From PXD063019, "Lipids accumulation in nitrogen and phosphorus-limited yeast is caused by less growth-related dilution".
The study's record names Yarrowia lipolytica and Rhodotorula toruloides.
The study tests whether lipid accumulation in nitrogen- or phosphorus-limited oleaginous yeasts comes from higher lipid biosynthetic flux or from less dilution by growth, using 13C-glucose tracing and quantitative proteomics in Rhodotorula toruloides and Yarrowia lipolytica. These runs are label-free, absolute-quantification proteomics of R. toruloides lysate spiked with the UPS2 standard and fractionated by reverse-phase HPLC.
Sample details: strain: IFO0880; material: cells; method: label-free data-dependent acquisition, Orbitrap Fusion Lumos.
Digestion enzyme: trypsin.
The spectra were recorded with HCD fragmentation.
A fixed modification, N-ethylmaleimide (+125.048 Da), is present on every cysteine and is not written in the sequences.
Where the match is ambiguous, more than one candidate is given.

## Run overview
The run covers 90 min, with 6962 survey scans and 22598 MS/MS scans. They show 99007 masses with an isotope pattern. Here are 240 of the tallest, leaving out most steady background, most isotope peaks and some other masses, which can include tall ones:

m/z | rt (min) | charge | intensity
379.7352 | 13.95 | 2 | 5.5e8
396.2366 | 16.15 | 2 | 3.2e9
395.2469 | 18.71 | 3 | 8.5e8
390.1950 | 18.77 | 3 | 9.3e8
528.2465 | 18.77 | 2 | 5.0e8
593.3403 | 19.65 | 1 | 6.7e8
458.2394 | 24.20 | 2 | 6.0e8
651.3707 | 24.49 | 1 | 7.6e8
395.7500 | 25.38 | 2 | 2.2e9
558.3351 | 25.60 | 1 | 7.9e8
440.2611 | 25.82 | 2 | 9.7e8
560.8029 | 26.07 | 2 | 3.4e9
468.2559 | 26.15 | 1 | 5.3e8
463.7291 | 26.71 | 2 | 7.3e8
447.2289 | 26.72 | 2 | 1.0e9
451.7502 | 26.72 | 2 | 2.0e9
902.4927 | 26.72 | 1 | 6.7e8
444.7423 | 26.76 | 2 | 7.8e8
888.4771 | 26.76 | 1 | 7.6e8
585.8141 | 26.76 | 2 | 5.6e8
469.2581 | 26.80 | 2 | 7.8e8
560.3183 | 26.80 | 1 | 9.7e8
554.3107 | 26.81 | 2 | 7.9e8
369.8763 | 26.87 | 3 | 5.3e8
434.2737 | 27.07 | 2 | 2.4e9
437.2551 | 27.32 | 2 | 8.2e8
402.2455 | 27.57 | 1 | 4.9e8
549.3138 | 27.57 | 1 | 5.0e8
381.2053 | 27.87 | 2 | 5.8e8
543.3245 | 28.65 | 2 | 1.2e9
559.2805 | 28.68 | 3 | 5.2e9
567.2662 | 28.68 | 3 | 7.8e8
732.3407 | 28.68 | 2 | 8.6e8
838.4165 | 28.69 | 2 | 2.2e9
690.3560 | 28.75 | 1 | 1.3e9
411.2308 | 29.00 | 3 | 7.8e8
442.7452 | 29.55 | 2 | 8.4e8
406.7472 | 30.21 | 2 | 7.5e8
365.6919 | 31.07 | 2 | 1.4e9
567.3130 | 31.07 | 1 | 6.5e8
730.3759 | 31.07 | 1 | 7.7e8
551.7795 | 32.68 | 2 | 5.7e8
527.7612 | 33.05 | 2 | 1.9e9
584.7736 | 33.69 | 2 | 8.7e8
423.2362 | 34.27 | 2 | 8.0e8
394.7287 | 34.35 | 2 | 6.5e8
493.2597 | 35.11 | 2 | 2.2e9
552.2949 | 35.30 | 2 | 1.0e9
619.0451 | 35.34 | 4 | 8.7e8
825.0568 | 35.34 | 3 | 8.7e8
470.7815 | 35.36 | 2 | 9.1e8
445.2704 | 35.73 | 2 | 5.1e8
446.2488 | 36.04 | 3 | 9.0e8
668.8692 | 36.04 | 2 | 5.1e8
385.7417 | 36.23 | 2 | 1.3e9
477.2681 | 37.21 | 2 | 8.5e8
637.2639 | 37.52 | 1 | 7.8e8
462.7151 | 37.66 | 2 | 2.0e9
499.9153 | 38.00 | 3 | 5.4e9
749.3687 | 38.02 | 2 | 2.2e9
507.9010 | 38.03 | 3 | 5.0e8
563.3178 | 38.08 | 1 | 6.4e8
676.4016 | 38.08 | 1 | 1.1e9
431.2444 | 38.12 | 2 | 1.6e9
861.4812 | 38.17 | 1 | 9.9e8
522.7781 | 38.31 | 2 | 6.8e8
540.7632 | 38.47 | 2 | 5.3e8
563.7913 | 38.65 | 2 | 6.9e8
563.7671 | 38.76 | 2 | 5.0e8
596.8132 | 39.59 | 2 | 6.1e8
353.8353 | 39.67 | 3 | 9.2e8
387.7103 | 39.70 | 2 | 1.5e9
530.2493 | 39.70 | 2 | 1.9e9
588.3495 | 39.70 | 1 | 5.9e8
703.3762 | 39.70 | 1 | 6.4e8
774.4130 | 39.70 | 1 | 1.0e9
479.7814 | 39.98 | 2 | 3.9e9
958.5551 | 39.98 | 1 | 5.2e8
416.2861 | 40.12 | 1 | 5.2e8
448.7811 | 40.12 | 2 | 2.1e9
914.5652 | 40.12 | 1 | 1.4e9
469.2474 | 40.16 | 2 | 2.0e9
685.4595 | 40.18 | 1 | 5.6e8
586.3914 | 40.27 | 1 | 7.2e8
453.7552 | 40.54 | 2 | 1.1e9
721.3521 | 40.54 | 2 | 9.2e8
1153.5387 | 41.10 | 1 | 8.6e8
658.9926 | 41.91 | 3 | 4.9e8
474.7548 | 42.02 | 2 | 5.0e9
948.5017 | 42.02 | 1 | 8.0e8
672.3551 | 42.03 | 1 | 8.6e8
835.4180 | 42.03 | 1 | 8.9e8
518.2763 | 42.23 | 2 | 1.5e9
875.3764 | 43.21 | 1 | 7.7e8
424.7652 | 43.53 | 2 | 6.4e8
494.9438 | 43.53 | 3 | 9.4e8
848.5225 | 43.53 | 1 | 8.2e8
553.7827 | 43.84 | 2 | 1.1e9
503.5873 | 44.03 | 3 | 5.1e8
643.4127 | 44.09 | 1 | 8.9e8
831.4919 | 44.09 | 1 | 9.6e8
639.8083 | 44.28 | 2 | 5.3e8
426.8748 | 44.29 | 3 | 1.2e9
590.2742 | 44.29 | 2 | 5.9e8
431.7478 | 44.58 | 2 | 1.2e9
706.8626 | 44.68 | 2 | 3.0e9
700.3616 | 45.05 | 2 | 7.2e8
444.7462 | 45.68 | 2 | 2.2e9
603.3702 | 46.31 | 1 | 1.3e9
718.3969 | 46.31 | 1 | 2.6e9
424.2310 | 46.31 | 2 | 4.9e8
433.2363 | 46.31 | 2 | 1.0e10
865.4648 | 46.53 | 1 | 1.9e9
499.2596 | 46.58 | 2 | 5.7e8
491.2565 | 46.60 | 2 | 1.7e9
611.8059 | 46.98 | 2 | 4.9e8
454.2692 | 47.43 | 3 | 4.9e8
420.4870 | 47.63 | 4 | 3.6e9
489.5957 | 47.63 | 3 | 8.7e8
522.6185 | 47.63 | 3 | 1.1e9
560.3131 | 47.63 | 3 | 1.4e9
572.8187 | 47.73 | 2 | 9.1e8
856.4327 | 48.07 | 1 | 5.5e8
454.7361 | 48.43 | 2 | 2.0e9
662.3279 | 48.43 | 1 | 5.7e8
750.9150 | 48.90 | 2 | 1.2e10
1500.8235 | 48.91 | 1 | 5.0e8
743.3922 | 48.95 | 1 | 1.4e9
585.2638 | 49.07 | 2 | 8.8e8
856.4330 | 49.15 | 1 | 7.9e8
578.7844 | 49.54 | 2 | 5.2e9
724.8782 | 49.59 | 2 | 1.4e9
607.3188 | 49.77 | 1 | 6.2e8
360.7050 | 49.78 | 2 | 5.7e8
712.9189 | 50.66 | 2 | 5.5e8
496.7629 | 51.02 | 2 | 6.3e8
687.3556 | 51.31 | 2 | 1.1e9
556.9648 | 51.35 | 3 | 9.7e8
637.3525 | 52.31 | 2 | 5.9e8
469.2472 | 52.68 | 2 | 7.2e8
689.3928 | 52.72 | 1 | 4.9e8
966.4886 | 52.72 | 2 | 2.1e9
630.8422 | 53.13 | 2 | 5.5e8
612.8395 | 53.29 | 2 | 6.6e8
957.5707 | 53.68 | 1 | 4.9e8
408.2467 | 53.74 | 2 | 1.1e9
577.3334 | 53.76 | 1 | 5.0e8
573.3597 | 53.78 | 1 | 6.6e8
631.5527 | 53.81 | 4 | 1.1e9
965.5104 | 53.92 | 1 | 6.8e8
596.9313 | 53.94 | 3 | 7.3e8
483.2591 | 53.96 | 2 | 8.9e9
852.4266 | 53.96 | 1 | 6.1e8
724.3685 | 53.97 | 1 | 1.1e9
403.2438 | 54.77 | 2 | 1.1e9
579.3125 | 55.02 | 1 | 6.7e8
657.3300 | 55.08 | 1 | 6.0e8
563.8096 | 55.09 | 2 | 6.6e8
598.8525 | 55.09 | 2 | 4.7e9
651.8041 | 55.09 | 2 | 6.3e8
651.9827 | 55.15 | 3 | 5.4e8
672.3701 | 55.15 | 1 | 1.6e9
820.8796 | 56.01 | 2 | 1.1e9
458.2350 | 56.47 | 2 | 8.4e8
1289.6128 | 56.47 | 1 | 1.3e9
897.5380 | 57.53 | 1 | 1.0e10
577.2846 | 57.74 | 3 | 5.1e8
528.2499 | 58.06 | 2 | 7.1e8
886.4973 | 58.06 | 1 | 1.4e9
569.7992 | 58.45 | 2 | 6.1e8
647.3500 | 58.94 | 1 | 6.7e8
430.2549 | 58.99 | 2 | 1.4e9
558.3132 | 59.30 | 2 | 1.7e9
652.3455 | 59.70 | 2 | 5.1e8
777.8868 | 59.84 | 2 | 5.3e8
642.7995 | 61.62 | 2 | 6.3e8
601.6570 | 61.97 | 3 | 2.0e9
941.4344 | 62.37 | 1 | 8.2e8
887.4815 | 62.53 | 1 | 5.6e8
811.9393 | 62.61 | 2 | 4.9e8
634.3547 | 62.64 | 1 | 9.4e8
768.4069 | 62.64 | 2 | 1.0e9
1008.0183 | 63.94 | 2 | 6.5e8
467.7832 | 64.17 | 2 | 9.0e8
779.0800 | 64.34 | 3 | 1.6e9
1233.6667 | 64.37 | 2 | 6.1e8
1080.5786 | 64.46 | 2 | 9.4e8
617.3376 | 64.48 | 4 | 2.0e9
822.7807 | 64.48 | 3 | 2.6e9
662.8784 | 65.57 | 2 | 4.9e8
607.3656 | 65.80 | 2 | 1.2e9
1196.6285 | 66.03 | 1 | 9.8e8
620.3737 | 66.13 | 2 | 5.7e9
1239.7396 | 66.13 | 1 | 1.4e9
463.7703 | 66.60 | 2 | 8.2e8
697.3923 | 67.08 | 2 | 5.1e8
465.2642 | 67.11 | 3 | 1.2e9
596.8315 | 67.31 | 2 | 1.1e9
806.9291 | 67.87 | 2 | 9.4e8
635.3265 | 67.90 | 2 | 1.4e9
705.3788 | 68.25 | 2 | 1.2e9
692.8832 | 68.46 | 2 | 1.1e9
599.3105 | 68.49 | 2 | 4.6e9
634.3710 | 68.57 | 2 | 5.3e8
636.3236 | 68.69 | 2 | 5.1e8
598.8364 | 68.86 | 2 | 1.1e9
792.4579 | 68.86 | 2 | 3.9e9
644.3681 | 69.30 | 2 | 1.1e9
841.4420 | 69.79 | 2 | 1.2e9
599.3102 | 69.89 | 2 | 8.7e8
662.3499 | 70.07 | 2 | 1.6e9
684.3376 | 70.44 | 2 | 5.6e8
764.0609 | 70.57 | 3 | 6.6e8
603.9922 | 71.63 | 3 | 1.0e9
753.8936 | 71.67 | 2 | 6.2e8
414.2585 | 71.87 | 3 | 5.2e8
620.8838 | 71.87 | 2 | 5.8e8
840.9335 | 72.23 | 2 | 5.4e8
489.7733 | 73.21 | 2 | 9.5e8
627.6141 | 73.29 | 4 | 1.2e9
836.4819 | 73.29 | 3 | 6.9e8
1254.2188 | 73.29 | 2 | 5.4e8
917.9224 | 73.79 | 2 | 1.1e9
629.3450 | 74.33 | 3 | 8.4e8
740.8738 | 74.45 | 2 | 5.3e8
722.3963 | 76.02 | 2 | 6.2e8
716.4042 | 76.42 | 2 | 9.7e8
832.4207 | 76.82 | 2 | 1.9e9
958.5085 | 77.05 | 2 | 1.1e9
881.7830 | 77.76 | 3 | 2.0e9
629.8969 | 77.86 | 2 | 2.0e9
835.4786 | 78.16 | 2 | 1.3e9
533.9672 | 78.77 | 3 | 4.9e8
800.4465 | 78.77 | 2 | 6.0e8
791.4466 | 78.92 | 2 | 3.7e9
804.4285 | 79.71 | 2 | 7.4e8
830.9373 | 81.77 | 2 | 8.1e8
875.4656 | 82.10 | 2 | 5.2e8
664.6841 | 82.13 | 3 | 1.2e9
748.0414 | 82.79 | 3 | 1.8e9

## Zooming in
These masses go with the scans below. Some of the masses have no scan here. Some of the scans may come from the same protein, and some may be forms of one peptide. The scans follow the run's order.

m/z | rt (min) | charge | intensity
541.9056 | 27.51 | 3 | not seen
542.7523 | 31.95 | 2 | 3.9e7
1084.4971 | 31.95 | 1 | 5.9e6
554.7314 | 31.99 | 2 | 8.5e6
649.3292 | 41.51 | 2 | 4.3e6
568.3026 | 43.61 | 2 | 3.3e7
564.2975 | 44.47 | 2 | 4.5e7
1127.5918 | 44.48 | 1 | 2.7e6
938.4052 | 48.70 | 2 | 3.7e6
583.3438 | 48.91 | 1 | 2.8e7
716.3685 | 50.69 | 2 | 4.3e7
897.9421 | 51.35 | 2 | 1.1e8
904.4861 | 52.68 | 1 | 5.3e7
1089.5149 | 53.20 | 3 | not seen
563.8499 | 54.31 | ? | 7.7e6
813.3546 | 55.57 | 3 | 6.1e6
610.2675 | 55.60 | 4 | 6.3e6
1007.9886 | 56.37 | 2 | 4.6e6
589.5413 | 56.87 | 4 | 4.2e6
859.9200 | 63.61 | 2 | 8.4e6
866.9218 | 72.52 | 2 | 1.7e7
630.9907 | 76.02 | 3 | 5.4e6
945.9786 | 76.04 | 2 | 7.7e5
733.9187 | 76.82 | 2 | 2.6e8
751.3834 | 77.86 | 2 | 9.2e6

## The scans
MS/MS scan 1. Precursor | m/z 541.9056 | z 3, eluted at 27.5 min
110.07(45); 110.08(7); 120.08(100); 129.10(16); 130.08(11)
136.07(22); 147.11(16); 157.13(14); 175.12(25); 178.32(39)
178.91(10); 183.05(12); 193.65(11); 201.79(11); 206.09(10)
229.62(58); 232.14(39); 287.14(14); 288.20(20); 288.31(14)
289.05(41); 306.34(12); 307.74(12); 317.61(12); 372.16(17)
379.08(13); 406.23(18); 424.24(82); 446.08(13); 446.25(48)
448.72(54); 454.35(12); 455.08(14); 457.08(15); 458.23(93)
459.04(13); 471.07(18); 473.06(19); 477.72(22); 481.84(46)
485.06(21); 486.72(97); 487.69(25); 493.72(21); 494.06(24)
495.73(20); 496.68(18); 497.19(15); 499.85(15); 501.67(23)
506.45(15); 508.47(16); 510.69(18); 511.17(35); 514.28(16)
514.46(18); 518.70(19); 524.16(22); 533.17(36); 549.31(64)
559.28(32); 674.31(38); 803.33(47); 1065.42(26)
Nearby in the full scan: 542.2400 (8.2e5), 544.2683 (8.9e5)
Ranked matches: {"AYHTQSDFDTPEGR": "99%"}
Fragment matches: 175.12 (y1), 232.14 (y2), 458.23 (y4), 229.62 (y4^2+), 559.28 (y5), 674.31 (y6), 372.16 (b3), 803.33 (b7), 1065.42 (b9), 110.07 (immonium H), 120.08 (immonium F), 136.07 (immonium Y)

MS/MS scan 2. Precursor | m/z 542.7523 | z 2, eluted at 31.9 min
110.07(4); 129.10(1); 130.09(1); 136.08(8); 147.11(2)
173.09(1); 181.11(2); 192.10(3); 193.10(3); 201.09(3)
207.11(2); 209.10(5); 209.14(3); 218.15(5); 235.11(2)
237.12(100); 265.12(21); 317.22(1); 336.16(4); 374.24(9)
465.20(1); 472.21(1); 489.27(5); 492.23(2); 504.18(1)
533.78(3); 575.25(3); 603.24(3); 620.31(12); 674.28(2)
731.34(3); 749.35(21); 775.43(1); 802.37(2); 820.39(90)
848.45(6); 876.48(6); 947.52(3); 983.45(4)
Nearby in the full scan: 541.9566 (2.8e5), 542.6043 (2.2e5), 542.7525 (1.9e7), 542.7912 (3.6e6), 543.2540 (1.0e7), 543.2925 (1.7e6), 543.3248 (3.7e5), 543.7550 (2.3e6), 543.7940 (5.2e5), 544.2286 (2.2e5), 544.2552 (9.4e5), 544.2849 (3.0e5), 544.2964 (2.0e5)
Ranked matches: {"TYAEMDGVAK": "99%"}
Fragment matches: 147.11 (y1), 218.15 (y2), 317.22 (y3), 374.24 (y4), 489.27 (y5), 620.31 (y6), 749.35 (y7), 820.39 (y8), 983.45 (y9), 492.23 (y9^2+), 265.12 (b2), 336.16 (b3), 465.20 (b4), 129.10 (y1-18), 130.09 (y1-17), 731.34 (y7-18), 802.37 (y8-18), 237.12 (a2), 173.09 (internal-AE-28), 201.09 (internal-AE), 207.11 (internal-YA-28), 235.11 (internal-YA), 136.08 (immonium Y)

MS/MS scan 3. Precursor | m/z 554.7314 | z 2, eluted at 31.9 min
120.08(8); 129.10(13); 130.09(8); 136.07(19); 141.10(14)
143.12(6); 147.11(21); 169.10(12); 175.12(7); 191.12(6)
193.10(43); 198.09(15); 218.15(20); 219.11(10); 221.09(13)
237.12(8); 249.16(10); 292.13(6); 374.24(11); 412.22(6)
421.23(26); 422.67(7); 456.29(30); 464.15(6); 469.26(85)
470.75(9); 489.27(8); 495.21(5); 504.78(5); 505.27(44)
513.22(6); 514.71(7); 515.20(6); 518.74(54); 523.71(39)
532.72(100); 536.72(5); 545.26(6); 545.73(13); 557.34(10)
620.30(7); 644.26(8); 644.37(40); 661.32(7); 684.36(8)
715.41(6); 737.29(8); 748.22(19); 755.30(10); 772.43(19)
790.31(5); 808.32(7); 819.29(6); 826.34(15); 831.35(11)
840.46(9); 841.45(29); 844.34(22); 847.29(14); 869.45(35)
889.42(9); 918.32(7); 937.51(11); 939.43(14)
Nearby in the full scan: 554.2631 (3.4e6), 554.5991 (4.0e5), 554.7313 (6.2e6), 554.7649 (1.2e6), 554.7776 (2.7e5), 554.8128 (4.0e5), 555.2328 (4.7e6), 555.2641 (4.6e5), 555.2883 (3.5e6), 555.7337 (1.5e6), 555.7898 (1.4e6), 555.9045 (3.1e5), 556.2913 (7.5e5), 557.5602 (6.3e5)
Relative to scan 2, this peptide measures about 23.96 Da heavier. Shared peaks include scan 2's y1, y2, y4, y5 and y6. Shifted by that mass: that scan's y8 to 844.34.
Ranked matches: {"TYAEMDGVAK plus an aluminium ion in place of three protons (+23.958 Da), site not determined": "90%"}
Fragment matches: 147.11 (y1), 218.15 (y2), 374.24 (y4), 489.27 (y5), 620.30 (y6), 844.34 (y8), 422.67 (y8^2+), 129.10 (y1-18), 130.09 (y1-17), 755.30 (y7-18), 826.34 (y8-18), 237.12 (a2), 545.73 (p-18^2+), 136.07 (immonium Y)

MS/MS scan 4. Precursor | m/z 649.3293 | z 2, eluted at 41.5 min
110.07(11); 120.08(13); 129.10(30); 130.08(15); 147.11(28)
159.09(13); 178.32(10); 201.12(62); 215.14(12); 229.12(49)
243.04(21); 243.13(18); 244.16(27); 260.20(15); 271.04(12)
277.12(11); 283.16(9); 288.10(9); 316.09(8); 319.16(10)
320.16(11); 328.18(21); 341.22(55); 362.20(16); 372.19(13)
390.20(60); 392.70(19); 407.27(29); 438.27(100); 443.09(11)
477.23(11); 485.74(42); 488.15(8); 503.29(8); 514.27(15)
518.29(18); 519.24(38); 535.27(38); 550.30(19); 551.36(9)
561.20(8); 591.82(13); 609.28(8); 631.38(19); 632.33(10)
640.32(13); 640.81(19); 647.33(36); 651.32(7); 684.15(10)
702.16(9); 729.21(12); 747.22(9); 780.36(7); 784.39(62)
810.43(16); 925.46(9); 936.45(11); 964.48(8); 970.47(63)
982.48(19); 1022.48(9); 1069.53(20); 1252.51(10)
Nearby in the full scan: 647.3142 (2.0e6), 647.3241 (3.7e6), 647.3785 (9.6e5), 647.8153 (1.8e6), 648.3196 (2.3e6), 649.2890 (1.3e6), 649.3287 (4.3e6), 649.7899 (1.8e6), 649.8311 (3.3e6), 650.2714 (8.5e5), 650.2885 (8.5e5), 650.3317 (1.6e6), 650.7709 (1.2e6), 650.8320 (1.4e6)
Ranked matches: {"N(+0.98)IVWHEGVSQK": "99%"}
Fragment matches: 147.11 (y1), 362.20 (y3), 518.29 (y5), 647.33 (y6), 784.39 (y7), 392.70 (y7^2+), 970.47 (y8), 485.74 (y8^2+), 1069.53 (y9), 535.27 (y9^2+), 591.82 (y10^2+), 229.12 (b2), 328.18 (b3), 514.27 (b4), 651.32 (b5), 780.36 (b6), 936.45 (b8), 129.10 (y1-18), 130.08 (y1-17), 477.23 (y8-17^2+), 201.12 (a2), 640.32 (p-18^2+), 372.19 (internal-GVSQ), 110.07 (immonium H), 159.09 (immonium W)

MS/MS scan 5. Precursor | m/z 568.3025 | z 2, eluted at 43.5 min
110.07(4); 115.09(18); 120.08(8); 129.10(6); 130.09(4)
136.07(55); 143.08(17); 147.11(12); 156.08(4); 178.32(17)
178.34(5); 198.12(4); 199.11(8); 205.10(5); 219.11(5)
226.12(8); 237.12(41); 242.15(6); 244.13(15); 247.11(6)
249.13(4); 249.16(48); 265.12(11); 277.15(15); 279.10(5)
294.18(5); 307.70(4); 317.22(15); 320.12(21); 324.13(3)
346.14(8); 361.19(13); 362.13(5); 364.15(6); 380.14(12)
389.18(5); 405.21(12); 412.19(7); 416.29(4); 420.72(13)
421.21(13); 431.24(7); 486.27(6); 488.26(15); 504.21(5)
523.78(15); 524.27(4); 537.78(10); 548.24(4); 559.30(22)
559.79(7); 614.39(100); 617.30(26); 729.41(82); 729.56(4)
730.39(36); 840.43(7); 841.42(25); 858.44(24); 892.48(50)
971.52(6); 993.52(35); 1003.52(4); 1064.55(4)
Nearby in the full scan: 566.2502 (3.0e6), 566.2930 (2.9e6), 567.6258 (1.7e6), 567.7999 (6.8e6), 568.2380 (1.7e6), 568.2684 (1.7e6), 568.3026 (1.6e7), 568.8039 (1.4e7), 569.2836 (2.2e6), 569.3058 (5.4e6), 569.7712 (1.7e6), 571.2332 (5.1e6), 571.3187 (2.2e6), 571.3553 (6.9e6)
Ranked matches: {"AATYDPTVGLK": "99%"}
Fragment matches: 147.11 (y1), 317.22 (y3), 416.29 (y4), 614.39 (y6), 307.70 (y6^2+), 729.41 (y7), 892.48 (y8), 993.52 (y9), 1064.55 (y10), 143.08 (b2), 244.13 (b3), 129.10 (y1-18), 130.09 (y1-17), 488.26 (y9-18^2+), 523.78 (y10-18^2+), 524.27 (y10-17^2+), 226.12 (b3-18), 389.18 (b4-18), 504.21 (b5-18), 115.09 (a2), 559.30 (p-18^2+), 559.79 (p-17^2+), 199.11 (internal-PT), 237.12 (internal-TY-28), 247.11 (internal-TY-18), 265.12 (internal-TY), 279.10 (internal-YD), 362.13 (internal-TYD-18), 380.14 (internal-TYD), 136.07 (immonium Y)

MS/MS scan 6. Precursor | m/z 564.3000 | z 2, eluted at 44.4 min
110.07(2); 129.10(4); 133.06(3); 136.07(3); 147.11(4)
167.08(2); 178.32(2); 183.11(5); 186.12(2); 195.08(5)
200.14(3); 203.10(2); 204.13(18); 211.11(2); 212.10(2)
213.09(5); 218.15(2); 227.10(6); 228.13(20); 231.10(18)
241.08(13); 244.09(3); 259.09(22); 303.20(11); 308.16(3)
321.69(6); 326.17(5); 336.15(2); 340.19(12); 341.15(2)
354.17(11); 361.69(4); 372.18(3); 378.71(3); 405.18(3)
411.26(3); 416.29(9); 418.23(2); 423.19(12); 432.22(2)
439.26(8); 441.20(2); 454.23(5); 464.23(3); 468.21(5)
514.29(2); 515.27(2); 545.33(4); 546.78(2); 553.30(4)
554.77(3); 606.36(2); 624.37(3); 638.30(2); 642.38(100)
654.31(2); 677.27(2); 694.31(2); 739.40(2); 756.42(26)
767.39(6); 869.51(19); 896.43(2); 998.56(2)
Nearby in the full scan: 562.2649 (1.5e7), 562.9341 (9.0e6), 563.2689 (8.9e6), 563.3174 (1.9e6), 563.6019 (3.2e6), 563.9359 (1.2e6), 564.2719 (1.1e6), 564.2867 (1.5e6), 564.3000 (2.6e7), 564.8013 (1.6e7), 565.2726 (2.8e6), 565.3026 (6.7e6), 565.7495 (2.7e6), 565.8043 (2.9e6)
Ranked matches: {"EELNPELVGK": "99%"}
Fragment matches: 147.11 (y1), 204.13 (y2), 303.20 (y3), 416.29 (y4), 545.33 (y5), 642.38 (y6), 321.69 (y6^2+), 756.42 (y7), 378.71 (y7^2+), 869.51 (y8), 998.56 (y9), 259.09 (b2), 372.18 (b3), 129.10 (y1-18), 186.12 (y2-18), 624.37 (y6-18), 739.40 (y7-17), 241.08 (b2-18), 354.17 (b3-18), 468.21 (b4-18), 694.31 (b6-18), 231.10 (a2), 200.14 (internal-LN-28), 212.10 (internal-NP), 227.10 (internal-PE), 228.13 (internal-LN), 340.19 (internal-PEL), 341.15 (internal-NPE), 439.26 (internal-PELV), 454.23 (internal-ELNP)

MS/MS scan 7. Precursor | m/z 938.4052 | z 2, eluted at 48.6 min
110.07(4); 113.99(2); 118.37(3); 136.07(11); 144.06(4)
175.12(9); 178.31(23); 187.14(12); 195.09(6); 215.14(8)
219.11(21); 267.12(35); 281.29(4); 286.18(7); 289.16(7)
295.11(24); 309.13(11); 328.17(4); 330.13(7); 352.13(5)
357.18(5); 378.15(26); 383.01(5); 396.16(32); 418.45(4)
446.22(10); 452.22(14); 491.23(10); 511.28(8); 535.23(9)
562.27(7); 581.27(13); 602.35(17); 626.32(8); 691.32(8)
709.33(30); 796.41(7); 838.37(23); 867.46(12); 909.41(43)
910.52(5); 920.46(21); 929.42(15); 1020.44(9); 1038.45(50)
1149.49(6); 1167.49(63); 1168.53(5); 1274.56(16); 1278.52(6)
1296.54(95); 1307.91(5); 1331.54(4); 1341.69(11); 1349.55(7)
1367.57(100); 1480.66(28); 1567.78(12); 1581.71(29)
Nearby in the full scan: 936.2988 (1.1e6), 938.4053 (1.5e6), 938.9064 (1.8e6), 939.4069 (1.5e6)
Ranked matches: {"YMTLAEEEAEQEYNR": "99%"}
Fragment matches: 175.12 (y1), 289.16 (y2), 452.22 (y3), 581.27 (y4), 909.41 (y7), 1296.54 (y10), 1367.57 (y11), 1480.66 (y12), 1581.71 (y13), 295.11 (b2), 396.16 (b3), 709.33 (b6), 838.37 (b7), 1038.45 (b9), 1167.49 (b10), 1349.55 (y11-18), 378.15 (b3-18), 491.23 (b4-18), 562.27 (b5-18), 691.32 (b6-18), 1020.44 (b9-18), 1149.49 (b10-18), 1278.52 (b11-17), 267.12 (a2), 187.14 (internal-TL-28), 215.14 (internal-TL), 286.18 (internal-TLA), 330.13 (internal-AEE), 136.07 (immonium Y)

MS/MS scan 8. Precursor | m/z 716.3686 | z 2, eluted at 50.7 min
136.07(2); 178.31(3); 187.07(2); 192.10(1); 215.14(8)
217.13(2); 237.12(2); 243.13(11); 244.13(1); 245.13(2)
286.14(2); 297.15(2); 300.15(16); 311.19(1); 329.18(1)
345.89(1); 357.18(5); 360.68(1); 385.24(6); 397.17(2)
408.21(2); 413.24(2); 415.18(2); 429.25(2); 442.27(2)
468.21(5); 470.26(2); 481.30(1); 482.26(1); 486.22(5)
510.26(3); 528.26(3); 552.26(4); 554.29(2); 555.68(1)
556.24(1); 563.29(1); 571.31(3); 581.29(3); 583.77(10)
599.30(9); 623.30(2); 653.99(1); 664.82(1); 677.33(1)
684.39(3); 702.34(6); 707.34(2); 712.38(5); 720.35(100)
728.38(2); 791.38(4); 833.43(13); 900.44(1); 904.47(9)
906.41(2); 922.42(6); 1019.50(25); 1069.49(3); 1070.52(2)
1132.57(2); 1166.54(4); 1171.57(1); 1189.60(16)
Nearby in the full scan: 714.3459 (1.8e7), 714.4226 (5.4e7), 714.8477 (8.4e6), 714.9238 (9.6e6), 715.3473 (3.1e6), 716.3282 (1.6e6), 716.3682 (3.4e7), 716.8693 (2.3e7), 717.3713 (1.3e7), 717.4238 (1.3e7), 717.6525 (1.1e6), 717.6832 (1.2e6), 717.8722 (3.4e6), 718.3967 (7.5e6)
Ranked matches: {"LEGLDAIPAGSSSSK": "99%"}
Fragment matches: 408.21 (y4), 552.26 (y6), 623.30 (y7), 720.35 (y8), 360.68 (y8^2+), 833.43 (y9), 904.47 (y10), 1019.50 (y11), 510.26 (y11^2+), 1132.57 (y12), 1189.60 (y13), 243.13 (b2), 300.15 (b3), 413.24 (b4), 528.26 (b5), 599.30 (b6), 712.38 (b7), 702.34 (y8-18), 581.29 (b6-18), 215.14 (a2), 385.24 (a4), 571.31 (a6), 187.07 (internal-EG), 286.14 (internal-GLD), 357.18 (internal-GLDA), 415.18 (internal-EGLD)

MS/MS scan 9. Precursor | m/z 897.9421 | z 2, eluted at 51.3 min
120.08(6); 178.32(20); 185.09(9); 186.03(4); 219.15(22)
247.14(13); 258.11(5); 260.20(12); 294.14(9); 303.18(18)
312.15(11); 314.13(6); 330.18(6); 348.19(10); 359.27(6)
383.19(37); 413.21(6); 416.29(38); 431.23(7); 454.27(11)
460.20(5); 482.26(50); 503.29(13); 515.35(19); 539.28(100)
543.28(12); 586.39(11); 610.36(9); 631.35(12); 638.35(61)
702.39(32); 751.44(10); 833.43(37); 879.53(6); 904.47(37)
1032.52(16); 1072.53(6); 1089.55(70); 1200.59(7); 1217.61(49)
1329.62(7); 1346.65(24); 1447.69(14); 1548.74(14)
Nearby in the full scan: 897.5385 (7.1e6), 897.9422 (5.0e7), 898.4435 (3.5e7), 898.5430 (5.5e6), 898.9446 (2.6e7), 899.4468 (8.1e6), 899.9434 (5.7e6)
Ranked matches: {"FVTTEQGQAMAQSIGAR": "99%"}
Fragment matches: 303.18 (y3), 503.29 (y5), 631.35 (y6), 702.39 (y7), 833.43 (y8), 904.47 (y9), 1032.52 (y10), 1089.55 (y11), 1217.61 (y12), 1346.65 (y13), 1447.69 (y14), 1548.74 (y15), 247.14 (b2), 348.19 (b3), 1072.53 (y11-17), 1200.59 (y12-17), 1329.62 (y13-17), 330.18 (b3-18), 431.23 (b4-18), 219.15 (a2), 460.20 (internal-TTEQ), 120.08 (immonium F)

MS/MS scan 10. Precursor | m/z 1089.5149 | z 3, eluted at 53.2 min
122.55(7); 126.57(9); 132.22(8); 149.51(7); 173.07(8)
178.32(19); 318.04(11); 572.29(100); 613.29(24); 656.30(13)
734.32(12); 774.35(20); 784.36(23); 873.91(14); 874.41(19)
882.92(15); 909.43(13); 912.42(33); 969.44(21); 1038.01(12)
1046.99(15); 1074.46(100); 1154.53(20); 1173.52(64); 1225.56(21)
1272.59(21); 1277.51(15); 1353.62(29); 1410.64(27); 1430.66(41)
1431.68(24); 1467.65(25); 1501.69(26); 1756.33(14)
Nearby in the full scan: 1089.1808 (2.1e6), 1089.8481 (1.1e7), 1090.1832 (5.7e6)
Ranked matches: no peptide assigned

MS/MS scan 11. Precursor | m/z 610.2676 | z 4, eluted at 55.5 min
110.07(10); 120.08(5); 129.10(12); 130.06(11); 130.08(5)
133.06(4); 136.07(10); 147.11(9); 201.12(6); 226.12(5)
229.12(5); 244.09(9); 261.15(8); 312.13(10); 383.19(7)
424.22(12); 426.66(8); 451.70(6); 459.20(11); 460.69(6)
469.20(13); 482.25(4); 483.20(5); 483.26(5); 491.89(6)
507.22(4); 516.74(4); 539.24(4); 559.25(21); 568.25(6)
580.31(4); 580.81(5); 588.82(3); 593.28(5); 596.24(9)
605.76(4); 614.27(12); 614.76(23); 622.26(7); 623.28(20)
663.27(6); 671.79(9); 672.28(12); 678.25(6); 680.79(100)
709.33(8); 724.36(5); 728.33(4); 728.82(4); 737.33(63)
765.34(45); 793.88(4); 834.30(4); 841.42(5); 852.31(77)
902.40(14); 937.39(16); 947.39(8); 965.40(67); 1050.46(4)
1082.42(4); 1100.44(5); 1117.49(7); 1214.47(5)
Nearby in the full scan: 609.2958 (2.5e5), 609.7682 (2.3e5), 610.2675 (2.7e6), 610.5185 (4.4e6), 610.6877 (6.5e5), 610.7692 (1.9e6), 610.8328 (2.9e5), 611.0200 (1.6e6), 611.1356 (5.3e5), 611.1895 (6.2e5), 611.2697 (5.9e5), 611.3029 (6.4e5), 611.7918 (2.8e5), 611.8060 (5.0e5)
Ranked matches: {"SSHFYDDLLDQSQHPEDYNK": "99%"}
Fragment matches: 147.11 (y1), 261.15 (y2), 424.22 (y3), 539.24 (y4), 765.34 (y6), 902.40 (y7), 451.70 (y7^2+), 1117.49 (y9), 559.25 (y9^2+), 623.28 (y10^2+), 680.79 (y11^2+), 737.33 (y12^2+), 491.89 (y12^3+), 793.88 (y13^2+), 312.13 (b3), 459.20 (b4), 622.26 (b5), 852.31 (b7), 426.66 (b7^2+), 965.40 (b8), 483.20 (b8^2+), 672.28 (b17^3+), 129.10 (y1-18), 130.08 (y1-17), 507.22 (y8-17^2+), 614.27 (y10-18^2+), 614.76 (y10-17^2+), 671.79 (y11-18^2+), 728.33 (y12-18^2+), 728.82 (y12-17^2+), 834.30 (b7-18), 947.39 (b8-18), 605.76 (p-18^4+), 201.12 (internal-DL-28), 229.12 (internal-DL), 244.09 (internal-DQ), 110.07 (immonium H), 120.08 (immonium F), 136.07 (immonium Y)

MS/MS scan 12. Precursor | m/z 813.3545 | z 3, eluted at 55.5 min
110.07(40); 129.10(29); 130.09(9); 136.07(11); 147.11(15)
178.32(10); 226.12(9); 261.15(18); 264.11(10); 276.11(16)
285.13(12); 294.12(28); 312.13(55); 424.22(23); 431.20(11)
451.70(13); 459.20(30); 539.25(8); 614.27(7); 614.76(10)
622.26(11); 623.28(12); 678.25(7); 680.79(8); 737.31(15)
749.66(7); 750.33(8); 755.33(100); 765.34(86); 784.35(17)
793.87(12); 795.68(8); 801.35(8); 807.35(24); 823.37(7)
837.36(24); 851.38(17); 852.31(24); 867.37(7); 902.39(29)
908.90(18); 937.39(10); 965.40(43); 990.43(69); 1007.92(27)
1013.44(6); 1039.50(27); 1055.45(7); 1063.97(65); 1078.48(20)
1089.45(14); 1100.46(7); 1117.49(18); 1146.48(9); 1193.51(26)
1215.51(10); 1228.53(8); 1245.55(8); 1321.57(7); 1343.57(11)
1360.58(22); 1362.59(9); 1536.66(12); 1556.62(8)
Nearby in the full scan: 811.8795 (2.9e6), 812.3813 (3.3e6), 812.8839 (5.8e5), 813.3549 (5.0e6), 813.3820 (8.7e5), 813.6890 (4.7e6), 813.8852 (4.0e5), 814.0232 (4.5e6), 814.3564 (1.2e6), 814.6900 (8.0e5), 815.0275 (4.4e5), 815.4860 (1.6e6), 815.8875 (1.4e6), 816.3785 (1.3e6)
Same neutral mass as scan 11, in a different charge state and at about the same time. Shared peaks include that scan's y4, y6, y7, y7^2+, y9, y10^2+, y11^2+ and y13^2+.
Ranked matches: {"SSHFYDDLLDQSQHPEDYNK": "99%"}
Fragment matches: 147.11 (y1), 261.15 (y2), 424.22 (y3), 539.25 (y4), 765.34 (y6), 902.39 (y7), 451.70 (y7^2+), 1117.49 (y9), 1245.55 (y10), 623.28 (y10^2+), 1360.58 (y11), 680.79 (y11^2+), 793.87 (y13^2+), 851.38 (y14^2+), 908.90 (y15^2+), 990.43 (y16^2+), 1063.97 (y17^2+), 755.33 (y18^3+), 784.35 (y19^3+), 312.13 (b3), 459.20 (b4), 622.26 (b5), 852.31 (b7), 965.40 (b8), 1078.48 (b9), 1193.51 (b10), 1321.57 (b11), 1536.66 (b13), 837.36 (b14^2+), 1007.92 (b17^2+), 1089.45 (b18^2+), 1146.48 (b19^2+), 129.10 (y1-18), 130.09 (y1-17), 1100.46 (y9-17), 1228.53 (y10-17), 614.27 (y10-18^2+), 614.76 (y10-17^2+), 1055.45 (y17-17^2+), 294.12 (b3-18), 431.20 (a4), 807.35 (p-18^3+), 285.13 (internal-HF), 110.07 (immonium H), 136.07 (immonium Y)

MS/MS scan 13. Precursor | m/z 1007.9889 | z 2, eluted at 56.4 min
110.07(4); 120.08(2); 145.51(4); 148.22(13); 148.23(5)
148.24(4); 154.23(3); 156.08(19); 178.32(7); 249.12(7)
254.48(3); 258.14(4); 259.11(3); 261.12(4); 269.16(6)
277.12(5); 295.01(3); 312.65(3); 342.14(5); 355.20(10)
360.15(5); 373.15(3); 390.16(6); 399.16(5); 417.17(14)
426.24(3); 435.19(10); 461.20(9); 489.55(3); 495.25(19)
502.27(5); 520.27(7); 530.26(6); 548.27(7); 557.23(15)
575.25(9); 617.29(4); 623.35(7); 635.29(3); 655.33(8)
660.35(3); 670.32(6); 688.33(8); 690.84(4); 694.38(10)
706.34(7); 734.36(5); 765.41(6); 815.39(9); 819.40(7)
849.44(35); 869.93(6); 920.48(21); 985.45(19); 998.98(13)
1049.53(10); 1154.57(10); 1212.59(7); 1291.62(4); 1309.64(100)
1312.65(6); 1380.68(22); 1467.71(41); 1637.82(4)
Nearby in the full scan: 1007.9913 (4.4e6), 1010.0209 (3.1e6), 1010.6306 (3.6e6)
Ranked matches: {"EFTGISAPYEAPEKPELH": "80%", "EFTGISAPYEAPEKPEIH": "20%"}
The sequence fits with Ile and with Leu.
Fragment matches (top candidate): 156.08 (y1), 269.16 (y2), 495.25 (y4), 623.35 (y5), 849.44 (y7), 920.48 (y8), 1049.53 (y9), 1212.59 (y10), 1309.64 (y11), 655.33 (y11^2+), 1380.68 (y12), 690.84 (y12^2+), 1467.71 (y13), 734.36 (y13^2+), 1637.82 (y15), 869.93 (y16^2+), 277.12 (b2), 435.19 (b4), 548.27 (b5), 706.34 (b7), 1291.62 (y11-18), 259.11 (b2-18), 360.15 (b3-18), 417.17 (b4-18), 530.26 (b5-18), 617.29 (b6-18), 688.33 (b7-18), 249.12 (a2), 520.27 (a5), 998.98 (p-18^2+), 258.14 (internal-EK), 261.12 (internal-PY), 355.20 (internal-PEK), 390.16 (internal-PYE), 426.24 (internal-APEK), 461.20 (internal-APYE), 694.38 (internal-PEKPEL), 110.07 (immonium H), 120.08 (immonium F)

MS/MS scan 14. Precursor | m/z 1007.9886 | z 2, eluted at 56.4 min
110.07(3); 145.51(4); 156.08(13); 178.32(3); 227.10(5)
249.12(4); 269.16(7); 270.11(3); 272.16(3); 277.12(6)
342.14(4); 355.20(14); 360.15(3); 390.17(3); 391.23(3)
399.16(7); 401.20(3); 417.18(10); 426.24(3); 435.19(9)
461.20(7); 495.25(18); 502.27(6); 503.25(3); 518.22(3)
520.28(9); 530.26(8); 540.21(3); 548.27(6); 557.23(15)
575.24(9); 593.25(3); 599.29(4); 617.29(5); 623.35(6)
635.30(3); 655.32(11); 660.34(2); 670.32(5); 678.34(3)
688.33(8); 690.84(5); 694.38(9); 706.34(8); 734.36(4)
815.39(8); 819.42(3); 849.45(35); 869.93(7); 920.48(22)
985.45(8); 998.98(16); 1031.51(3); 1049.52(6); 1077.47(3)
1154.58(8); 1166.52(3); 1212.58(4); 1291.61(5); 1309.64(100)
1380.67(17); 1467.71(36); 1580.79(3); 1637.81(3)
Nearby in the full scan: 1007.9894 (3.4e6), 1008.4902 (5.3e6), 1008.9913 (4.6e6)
Ranked matches: {"EFTGISAPYEAPEKPELH": "80%", "EFTGISAPYEAPEKPEIH": "20%"}
The sequence fits with Ile and with Leu.
Fragment matches (top candidate): 156.08 (y1), 269.16 (y2), 495.25 (y4), 623.35 (y5), 849.45 (y7), 920.48 (y8), 1049.52 (y9), 1212.58 (y10), 1309.64 (y11), 655.32 (y11^2+), 1380.67 (y12), 690.84 (y12^2+), 1467.71 (y13), 734.36 (y13^2+), 1580.79 (y14), 1637.81 (y15), 869.93 (y16^2+), 277.12 (b2), 435.19 (b4), 548.27 (b5), 635.30 (b6), 706.34 (b7), 1031.51 (y9-18), 360.15 (b3-18), 417.18 (b4-18), 530.26 (b5-18), 617.29 (b6-18), 688.33 (b7-18), 249.12 (a2), 520.28 (a5), 998.98 (p-18^2+), 227.10 (internal-PE), 272.16 (internal-TGI), 355.20 (internal-PEK), 390.17 (internal-PYE), 426.24 (internal-APEK), 461.20 (internal-APYE), 694.38 (internal-PEKPEL), 110.07 (immonium H)

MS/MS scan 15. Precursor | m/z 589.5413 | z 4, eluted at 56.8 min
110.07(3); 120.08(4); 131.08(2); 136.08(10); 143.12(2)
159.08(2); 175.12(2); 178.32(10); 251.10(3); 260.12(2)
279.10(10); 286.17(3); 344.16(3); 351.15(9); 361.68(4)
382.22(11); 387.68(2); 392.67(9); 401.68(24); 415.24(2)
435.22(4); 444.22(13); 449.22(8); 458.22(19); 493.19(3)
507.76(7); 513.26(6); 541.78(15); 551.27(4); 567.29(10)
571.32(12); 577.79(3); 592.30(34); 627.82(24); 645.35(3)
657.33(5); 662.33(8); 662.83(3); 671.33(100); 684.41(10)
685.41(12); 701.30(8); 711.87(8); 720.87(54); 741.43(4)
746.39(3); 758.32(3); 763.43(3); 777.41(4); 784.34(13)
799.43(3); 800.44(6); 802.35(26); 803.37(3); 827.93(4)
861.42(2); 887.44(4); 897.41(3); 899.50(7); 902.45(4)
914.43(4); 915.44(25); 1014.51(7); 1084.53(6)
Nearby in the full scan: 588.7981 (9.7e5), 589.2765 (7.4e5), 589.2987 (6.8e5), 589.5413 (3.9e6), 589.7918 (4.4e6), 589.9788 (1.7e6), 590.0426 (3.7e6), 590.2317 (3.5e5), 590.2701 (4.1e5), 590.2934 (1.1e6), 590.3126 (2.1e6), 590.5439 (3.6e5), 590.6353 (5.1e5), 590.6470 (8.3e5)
Ranked matches: {"HREYDTIVSATGFDTSFRPR": "99%"}
Fragment matches: 175.12 (y1), 763.43 (y6), 382.22 (y6^2+), 513.26 (y8^2+), 541.78 (y9^2+), 592.30 (y10^2+), 627.82 (y11^2+), 671.33 (y12^2+), 720.87 (y13^2+), 777.41 (y14^2+), 827.93 (y15^2+), 701.30 (b5), 351.15 (b5^2+), 802.35 (b6), 401.68 (b6^2+), 915.44 (b7), 458.22 (b7^2+), 507.76 (b8^2+), 551.27 (b9^2+), 444.22 (b12^3+), 645.35 (y5-17), 861.42 (y7-17), 662.33 (y12-18^2+), 662.83 (y12-17^2+), 711.87 (y13-18^2+), 784.34 (b6-18), 392.67 (b6-18^2+), 449.22 (b7-18^2+), 577.79 (b10-18^2+), 887.44 (a7), 131.08 (internal-SA-28), 159.08 (internal-SA), 251.10 (internal-YD-28), 260.12 (internal-SAT), 279.10 (internal-YD), 110.07 (immonium H), 120.08 (immonium F), 136.08 (immonium Y)

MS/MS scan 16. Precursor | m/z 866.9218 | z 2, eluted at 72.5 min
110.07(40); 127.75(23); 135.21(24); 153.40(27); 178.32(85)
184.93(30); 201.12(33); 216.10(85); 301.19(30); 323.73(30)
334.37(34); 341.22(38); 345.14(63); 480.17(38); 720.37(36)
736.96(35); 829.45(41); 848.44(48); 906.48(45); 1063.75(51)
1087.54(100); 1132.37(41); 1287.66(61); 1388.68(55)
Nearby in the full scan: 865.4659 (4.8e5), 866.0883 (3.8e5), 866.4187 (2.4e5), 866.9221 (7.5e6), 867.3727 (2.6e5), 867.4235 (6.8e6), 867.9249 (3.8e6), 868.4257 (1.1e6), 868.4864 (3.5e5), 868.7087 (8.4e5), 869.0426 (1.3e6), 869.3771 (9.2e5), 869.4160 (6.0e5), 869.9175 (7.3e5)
Ranked matches: {"TNETSIEEGVAHIVAY": "85%", "none of these": "15%"}
Fragment matches: 829.45 (y8), 1087.54 (y10), 1287.66 (y12), 1388.68 (y13), 216.10 (b2), 345.14 (b3), 110.07 (immonium H)

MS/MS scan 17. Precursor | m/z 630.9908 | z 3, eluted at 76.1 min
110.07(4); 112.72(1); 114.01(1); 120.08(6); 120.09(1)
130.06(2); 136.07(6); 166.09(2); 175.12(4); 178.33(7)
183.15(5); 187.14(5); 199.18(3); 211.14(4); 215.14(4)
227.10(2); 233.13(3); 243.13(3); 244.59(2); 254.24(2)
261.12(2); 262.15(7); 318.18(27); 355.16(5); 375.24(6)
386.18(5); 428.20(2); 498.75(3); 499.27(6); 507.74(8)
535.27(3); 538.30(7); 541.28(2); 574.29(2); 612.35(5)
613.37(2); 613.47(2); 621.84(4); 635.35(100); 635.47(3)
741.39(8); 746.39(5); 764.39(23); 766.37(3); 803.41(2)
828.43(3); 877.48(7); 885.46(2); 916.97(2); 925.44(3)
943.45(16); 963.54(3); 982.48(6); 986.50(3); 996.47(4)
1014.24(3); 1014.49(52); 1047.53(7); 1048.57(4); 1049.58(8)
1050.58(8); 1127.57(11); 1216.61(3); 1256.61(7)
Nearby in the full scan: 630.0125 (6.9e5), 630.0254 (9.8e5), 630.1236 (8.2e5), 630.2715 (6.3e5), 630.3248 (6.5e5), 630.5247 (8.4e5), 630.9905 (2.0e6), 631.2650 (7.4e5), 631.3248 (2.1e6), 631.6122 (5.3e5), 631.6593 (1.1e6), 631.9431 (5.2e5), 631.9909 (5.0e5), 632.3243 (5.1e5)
Ranked matches: {"TFHILESDALEPYLSR": "99%"}
Fragment matches: 175.12 (y1), 262.15 (y2), 375.24 (y3), 538.30 (y4), 635.35 (y5), 318.18 (y5^2+), 764.39 (y6), 877.48 (y7), 386.18 (b3), 499.27 (b4), 612.35 (b5), 741.39 (b6), 828.43 (b7), 943.45 (b8), 1014.49 (b9), 507.74 (b9^2+), 1127.57 (b10), 1256.61 (b11), 746.39 (y6-18), 925.44 (b8-18), 996.47 (b9-18), 498.75 (b9-18^2+), 215.14 (internal-LE-28), 233.13 (internal-PY-28), 243.13 (internal-LE), 261.12 (internal-PY), 110.07 (immonium H), 120.08 (immonium F), 136.07 (immonium Y)

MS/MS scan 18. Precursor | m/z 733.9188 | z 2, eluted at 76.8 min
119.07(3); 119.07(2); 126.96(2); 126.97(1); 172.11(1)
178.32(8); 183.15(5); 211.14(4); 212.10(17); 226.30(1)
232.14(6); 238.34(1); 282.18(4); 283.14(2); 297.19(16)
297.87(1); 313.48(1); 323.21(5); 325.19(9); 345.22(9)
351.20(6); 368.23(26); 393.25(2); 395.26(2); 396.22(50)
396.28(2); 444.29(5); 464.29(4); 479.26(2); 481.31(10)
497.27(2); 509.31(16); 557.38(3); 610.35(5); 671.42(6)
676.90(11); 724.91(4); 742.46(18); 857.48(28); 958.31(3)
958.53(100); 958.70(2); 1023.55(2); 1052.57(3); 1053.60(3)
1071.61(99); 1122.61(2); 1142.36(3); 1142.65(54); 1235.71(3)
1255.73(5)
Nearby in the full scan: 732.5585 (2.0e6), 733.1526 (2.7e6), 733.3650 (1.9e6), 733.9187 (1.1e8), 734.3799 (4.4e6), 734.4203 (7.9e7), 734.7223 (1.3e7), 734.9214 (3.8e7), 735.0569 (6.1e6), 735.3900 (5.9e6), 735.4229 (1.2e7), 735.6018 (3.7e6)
Ranked matches: {"GGPLAITDANLVLGR": "99%"}
Fragment matches: 232.14 (y2), 345.22 (y3), 444.29 (y4), 557.38 (y5), 671.42 (y6), 742.46 (y7), 857.48 (y8), 958.53 (y9), 1071.61 (y10), 1142.65 (y11), 1255.73 (y12), 676.90 (y13^2+), 212.10 (b3), 325.19 (b4), 396.22 (b5), 509.31 (b6), 610.35 (b7), 1023.55 (b11), 1122.61 (b12), 1053.60 (y10-18), 297.19 (a4), 368.23 (a5), 481.31 (a6), 724.91 (p-18^2+), 183.15 (internal-PL-28), 211.14 (internal-PL), 282.18 (internal-PLA), 395.26 (internal-PLAI)

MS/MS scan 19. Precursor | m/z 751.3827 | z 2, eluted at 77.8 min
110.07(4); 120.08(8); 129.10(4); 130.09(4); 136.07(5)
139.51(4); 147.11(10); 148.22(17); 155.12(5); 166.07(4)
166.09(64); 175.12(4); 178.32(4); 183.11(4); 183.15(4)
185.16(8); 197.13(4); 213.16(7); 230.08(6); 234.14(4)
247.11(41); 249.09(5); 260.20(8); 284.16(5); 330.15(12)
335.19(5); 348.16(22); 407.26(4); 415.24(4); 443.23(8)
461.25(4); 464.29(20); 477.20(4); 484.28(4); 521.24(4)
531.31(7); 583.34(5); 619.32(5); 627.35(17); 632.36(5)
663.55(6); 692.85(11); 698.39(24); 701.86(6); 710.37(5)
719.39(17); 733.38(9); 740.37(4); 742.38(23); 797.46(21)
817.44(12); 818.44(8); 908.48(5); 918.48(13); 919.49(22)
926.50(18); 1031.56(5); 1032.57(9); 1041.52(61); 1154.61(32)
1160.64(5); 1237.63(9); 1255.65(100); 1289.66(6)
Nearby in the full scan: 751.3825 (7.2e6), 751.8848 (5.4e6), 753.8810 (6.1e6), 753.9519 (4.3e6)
Ranked matches: {"VM(+15.99)TLDEVAYGFIK": "99%"}
Fragment matches: 147.11 (y1), 260.20 (y2), 407.26 (y3), 464.29 (y4), 627.35 (y5), 698.39 (y6), 797.46 (y7), 926.50 (y8), 1041.52 (y9), 1154.61 (y10), 1255.65 (y11), 247.11 (b2), 348.16 (b3), 461.25 (b4), 129.10 (y1-18), 130.09 (y1-17), 908.48 (y8-18), 1237.63 (y11-18), 619.32 (y11-18^2+), 692.85 (y12-18^2+), 183.11 (b2-64), 284.16 (b3-64), 330.15 (b3-18), 443.23 (b4-18), 719.39 (p-64^2+), 742.38 (p-18^2+), 249.09 (internal-M(+15.99)T), 477.20 (internal-M(+15.99)TLD), 120.08 (immonium F), 136.07 (immonium Y)

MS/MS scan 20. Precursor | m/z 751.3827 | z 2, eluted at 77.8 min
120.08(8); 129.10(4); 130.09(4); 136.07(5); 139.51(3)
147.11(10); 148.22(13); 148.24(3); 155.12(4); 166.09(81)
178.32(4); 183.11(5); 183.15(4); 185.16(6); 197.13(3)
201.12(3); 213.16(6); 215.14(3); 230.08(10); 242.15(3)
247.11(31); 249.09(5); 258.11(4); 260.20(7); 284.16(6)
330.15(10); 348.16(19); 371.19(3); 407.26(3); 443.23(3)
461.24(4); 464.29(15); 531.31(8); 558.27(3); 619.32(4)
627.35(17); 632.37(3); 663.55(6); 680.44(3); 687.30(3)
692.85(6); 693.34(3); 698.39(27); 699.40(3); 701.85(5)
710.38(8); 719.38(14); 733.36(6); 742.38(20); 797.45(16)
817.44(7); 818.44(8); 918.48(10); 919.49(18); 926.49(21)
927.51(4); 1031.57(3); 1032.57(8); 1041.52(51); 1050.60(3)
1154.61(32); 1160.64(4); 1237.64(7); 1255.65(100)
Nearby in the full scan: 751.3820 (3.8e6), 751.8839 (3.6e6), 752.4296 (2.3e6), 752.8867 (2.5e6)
The same precursor as scan 19 and at about the same time. Recurring here: that scan's y4, y5, y6, y7, y8, y9, y10 and y11.
Ranked matches: {"VM(+15.99)TLDEVAYGFIK": "99%"}
Fragment matches: 147.11 (y1), 260.20 (y2), 407.26 (y3), 464.29 (y4), 627.35 (y5), 698.39 (y6), 797.45 (y7), 926.49 (y8), 1041.52 (y9), 1154.61 (y10), 1255.65 (y11), 701.85 (y12^2+), 247.11 (b2), 348.16 (b3), 461.24 (b4), 129.10 (y1-18), 130.09 (y1-17), 1237.64 (y11-18), 619.32 (y11-18^2+), 692.85 (y12-18^2+), 693.34 (y12-17^2+), 183.11 (b2-64), 284.16 (b3-64), 330.15 (b3-18), 443.23 (b4-18), 687.30 (b6-18), 719.38 (p-64^2+), 742.38 (p-18^2+), 197.13 (internal-TL-18), 215.14 (internal-TL), 249.09 (internal-M(+15.99)T), 120.08 (immonium F), 136.07 (immonium Y)

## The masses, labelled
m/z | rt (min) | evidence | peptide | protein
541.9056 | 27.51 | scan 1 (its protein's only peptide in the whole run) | AYHTQSDFDTPEGR | BY PROTMAP: gi|472583989|gb|EMS21605.1| 5'-Nucleotidase/apyrase family protein [Rhodosporidium toruloides NP11] gi|647400370|emb|CDR45765.1| RHTO0S11e04478g1_1 [Rhodosporidium toruloides] (A0A0K3CBF2) (rests on one peptide)
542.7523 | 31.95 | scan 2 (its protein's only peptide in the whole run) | TYAEMDGVAK | Inosine triphosphate pyrophosphatase (A0A0K3CDU4) (rests on one peptide)
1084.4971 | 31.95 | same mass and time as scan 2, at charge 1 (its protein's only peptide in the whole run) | TYAEMDGVAK | Inosine triphosphate pyrophosphatase (A0A0K3CDU4) (rests on one peptide)
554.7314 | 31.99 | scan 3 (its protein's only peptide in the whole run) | TYAEMDGVAK with an aluminium ion in place of three protons (+23.958 Da) (unlocalised) | Inosine triphosphate pyrophosphatase (A0A0K3CDU4) (rests on one peptide)
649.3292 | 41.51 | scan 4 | N(+0.98)IVWHEGVSQK | Adenylyl-sulfate kinase (A0A061AW89)
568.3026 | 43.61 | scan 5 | AATYDPTVGLK | sphingolipid C(9)-methyltransferase (A0A0K3CNN6)
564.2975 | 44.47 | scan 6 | EELNPELVGK | FGENESH: predicted gene_8.213 protein (A0A0K3CIM6)
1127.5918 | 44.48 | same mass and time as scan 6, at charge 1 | EELNPELVGK | FGENESH: predicted gene_8.213 protein (A0A0K3CIM6)
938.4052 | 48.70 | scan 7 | YMTLAEEEAEQEYNR | FGENESH: predicted gene_8.213 protein (A0A0K3CIM6)
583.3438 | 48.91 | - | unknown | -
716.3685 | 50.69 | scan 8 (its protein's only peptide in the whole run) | LEGLDAIPAGSSSSK | Signal recognition particle receptor subunit beta (A0A0K3CGR3) (rests on one peptide)
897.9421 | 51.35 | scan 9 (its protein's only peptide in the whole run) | FVTTEQGQAMAQSIGAR | Ras family-domain containing protein (A0A2S9ZXW9) (rests on one peptide)
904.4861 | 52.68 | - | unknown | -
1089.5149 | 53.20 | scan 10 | unknown | -
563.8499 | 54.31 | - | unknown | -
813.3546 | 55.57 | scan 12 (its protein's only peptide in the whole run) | SSHFYDDLLDQSQHPEDYNK | N-acetyltransferase domain-containing protein (A0A0K3CGH0) (rests on one peptide)
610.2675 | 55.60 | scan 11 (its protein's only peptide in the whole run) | SSHFYDDLLDQSQHPEDYNK | N-acetyltransferase domain-containing protein (A0A0K3CGH0) (rests on one peptide)
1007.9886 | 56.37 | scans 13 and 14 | EFTGISAPYEAPEKPELH (I or L uncertain) | Adenylyl-sulfate kinase (A0A061AW89)
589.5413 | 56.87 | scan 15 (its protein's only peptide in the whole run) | HREYDTIVSATGFDTSFRPR | FAD/NAD(P)-binding domain-containing protein (A0A2T0A0N6) (rests on one peptide)
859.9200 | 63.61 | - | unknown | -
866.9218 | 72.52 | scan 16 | TNETSIEEGVAHIVAY | Adenylyl-sulfate kinase (A0A061AW89)
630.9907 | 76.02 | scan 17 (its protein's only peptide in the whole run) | TFHILESDALEPYLSR | BY PROTMAP: gi|472586140|gb|EMS23668.1| 20S proteasome subunit alpha 6 [Rhodosporidium toruloides NP11] gi|647397774|emb|CDR41021.1| RHTO0S05e10924g1_1 [Rhodosporidium toruloides] (A0A0K3CNP1) (rests on one peptide)
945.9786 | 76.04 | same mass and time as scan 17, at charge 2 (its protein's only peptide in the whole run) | TFHILESDALEPYLSR | BY PROTMAP: gi|472586140|gb|EMS23668.1| 20S proteasome subunit alpha 6 [Rhodosporidium toruloides NP11] gi|647397774|emb|CDR41021.1| RHTO0S05e10924g1_1 [Rhodosporidium toruloides] (A0A0K3CNP1) (rests on one peptide)
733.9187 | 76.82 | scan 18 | GGPLAITDANLVLGR | 5-oxoprolinase (A0A2T0A2F7)
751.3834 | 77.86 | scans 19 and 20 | VM(+15.99)TLDEVAYGFIK | 5-oxoprolinase (A0A2T0A2F7)

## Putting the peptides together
- Scans 4, 13, 14 and 16: 3 peptides of Adenylyl-sulfate kinase (FGENESH: predicted gene_1.301, A0A061AW89). These scans cover residues 14-24, 166-183 and 186-201 of its 208 residues.
- Scans 6 and 7: 2 peptides of FGENESH: predicted gene_8.213 protein (FGENESH: predicted gene_8.213, A0A0K3CIM6). These scans cover residues 765-774 and 901-915 of its 1270 residues.
- Scans 18, 19 and 20: 2 peptides of 5-oxoprolinase (AAT19DRAFT_9537, A0A2T0A2F7). These scans cover residues 423-437 and 483-495 of its 761 residues.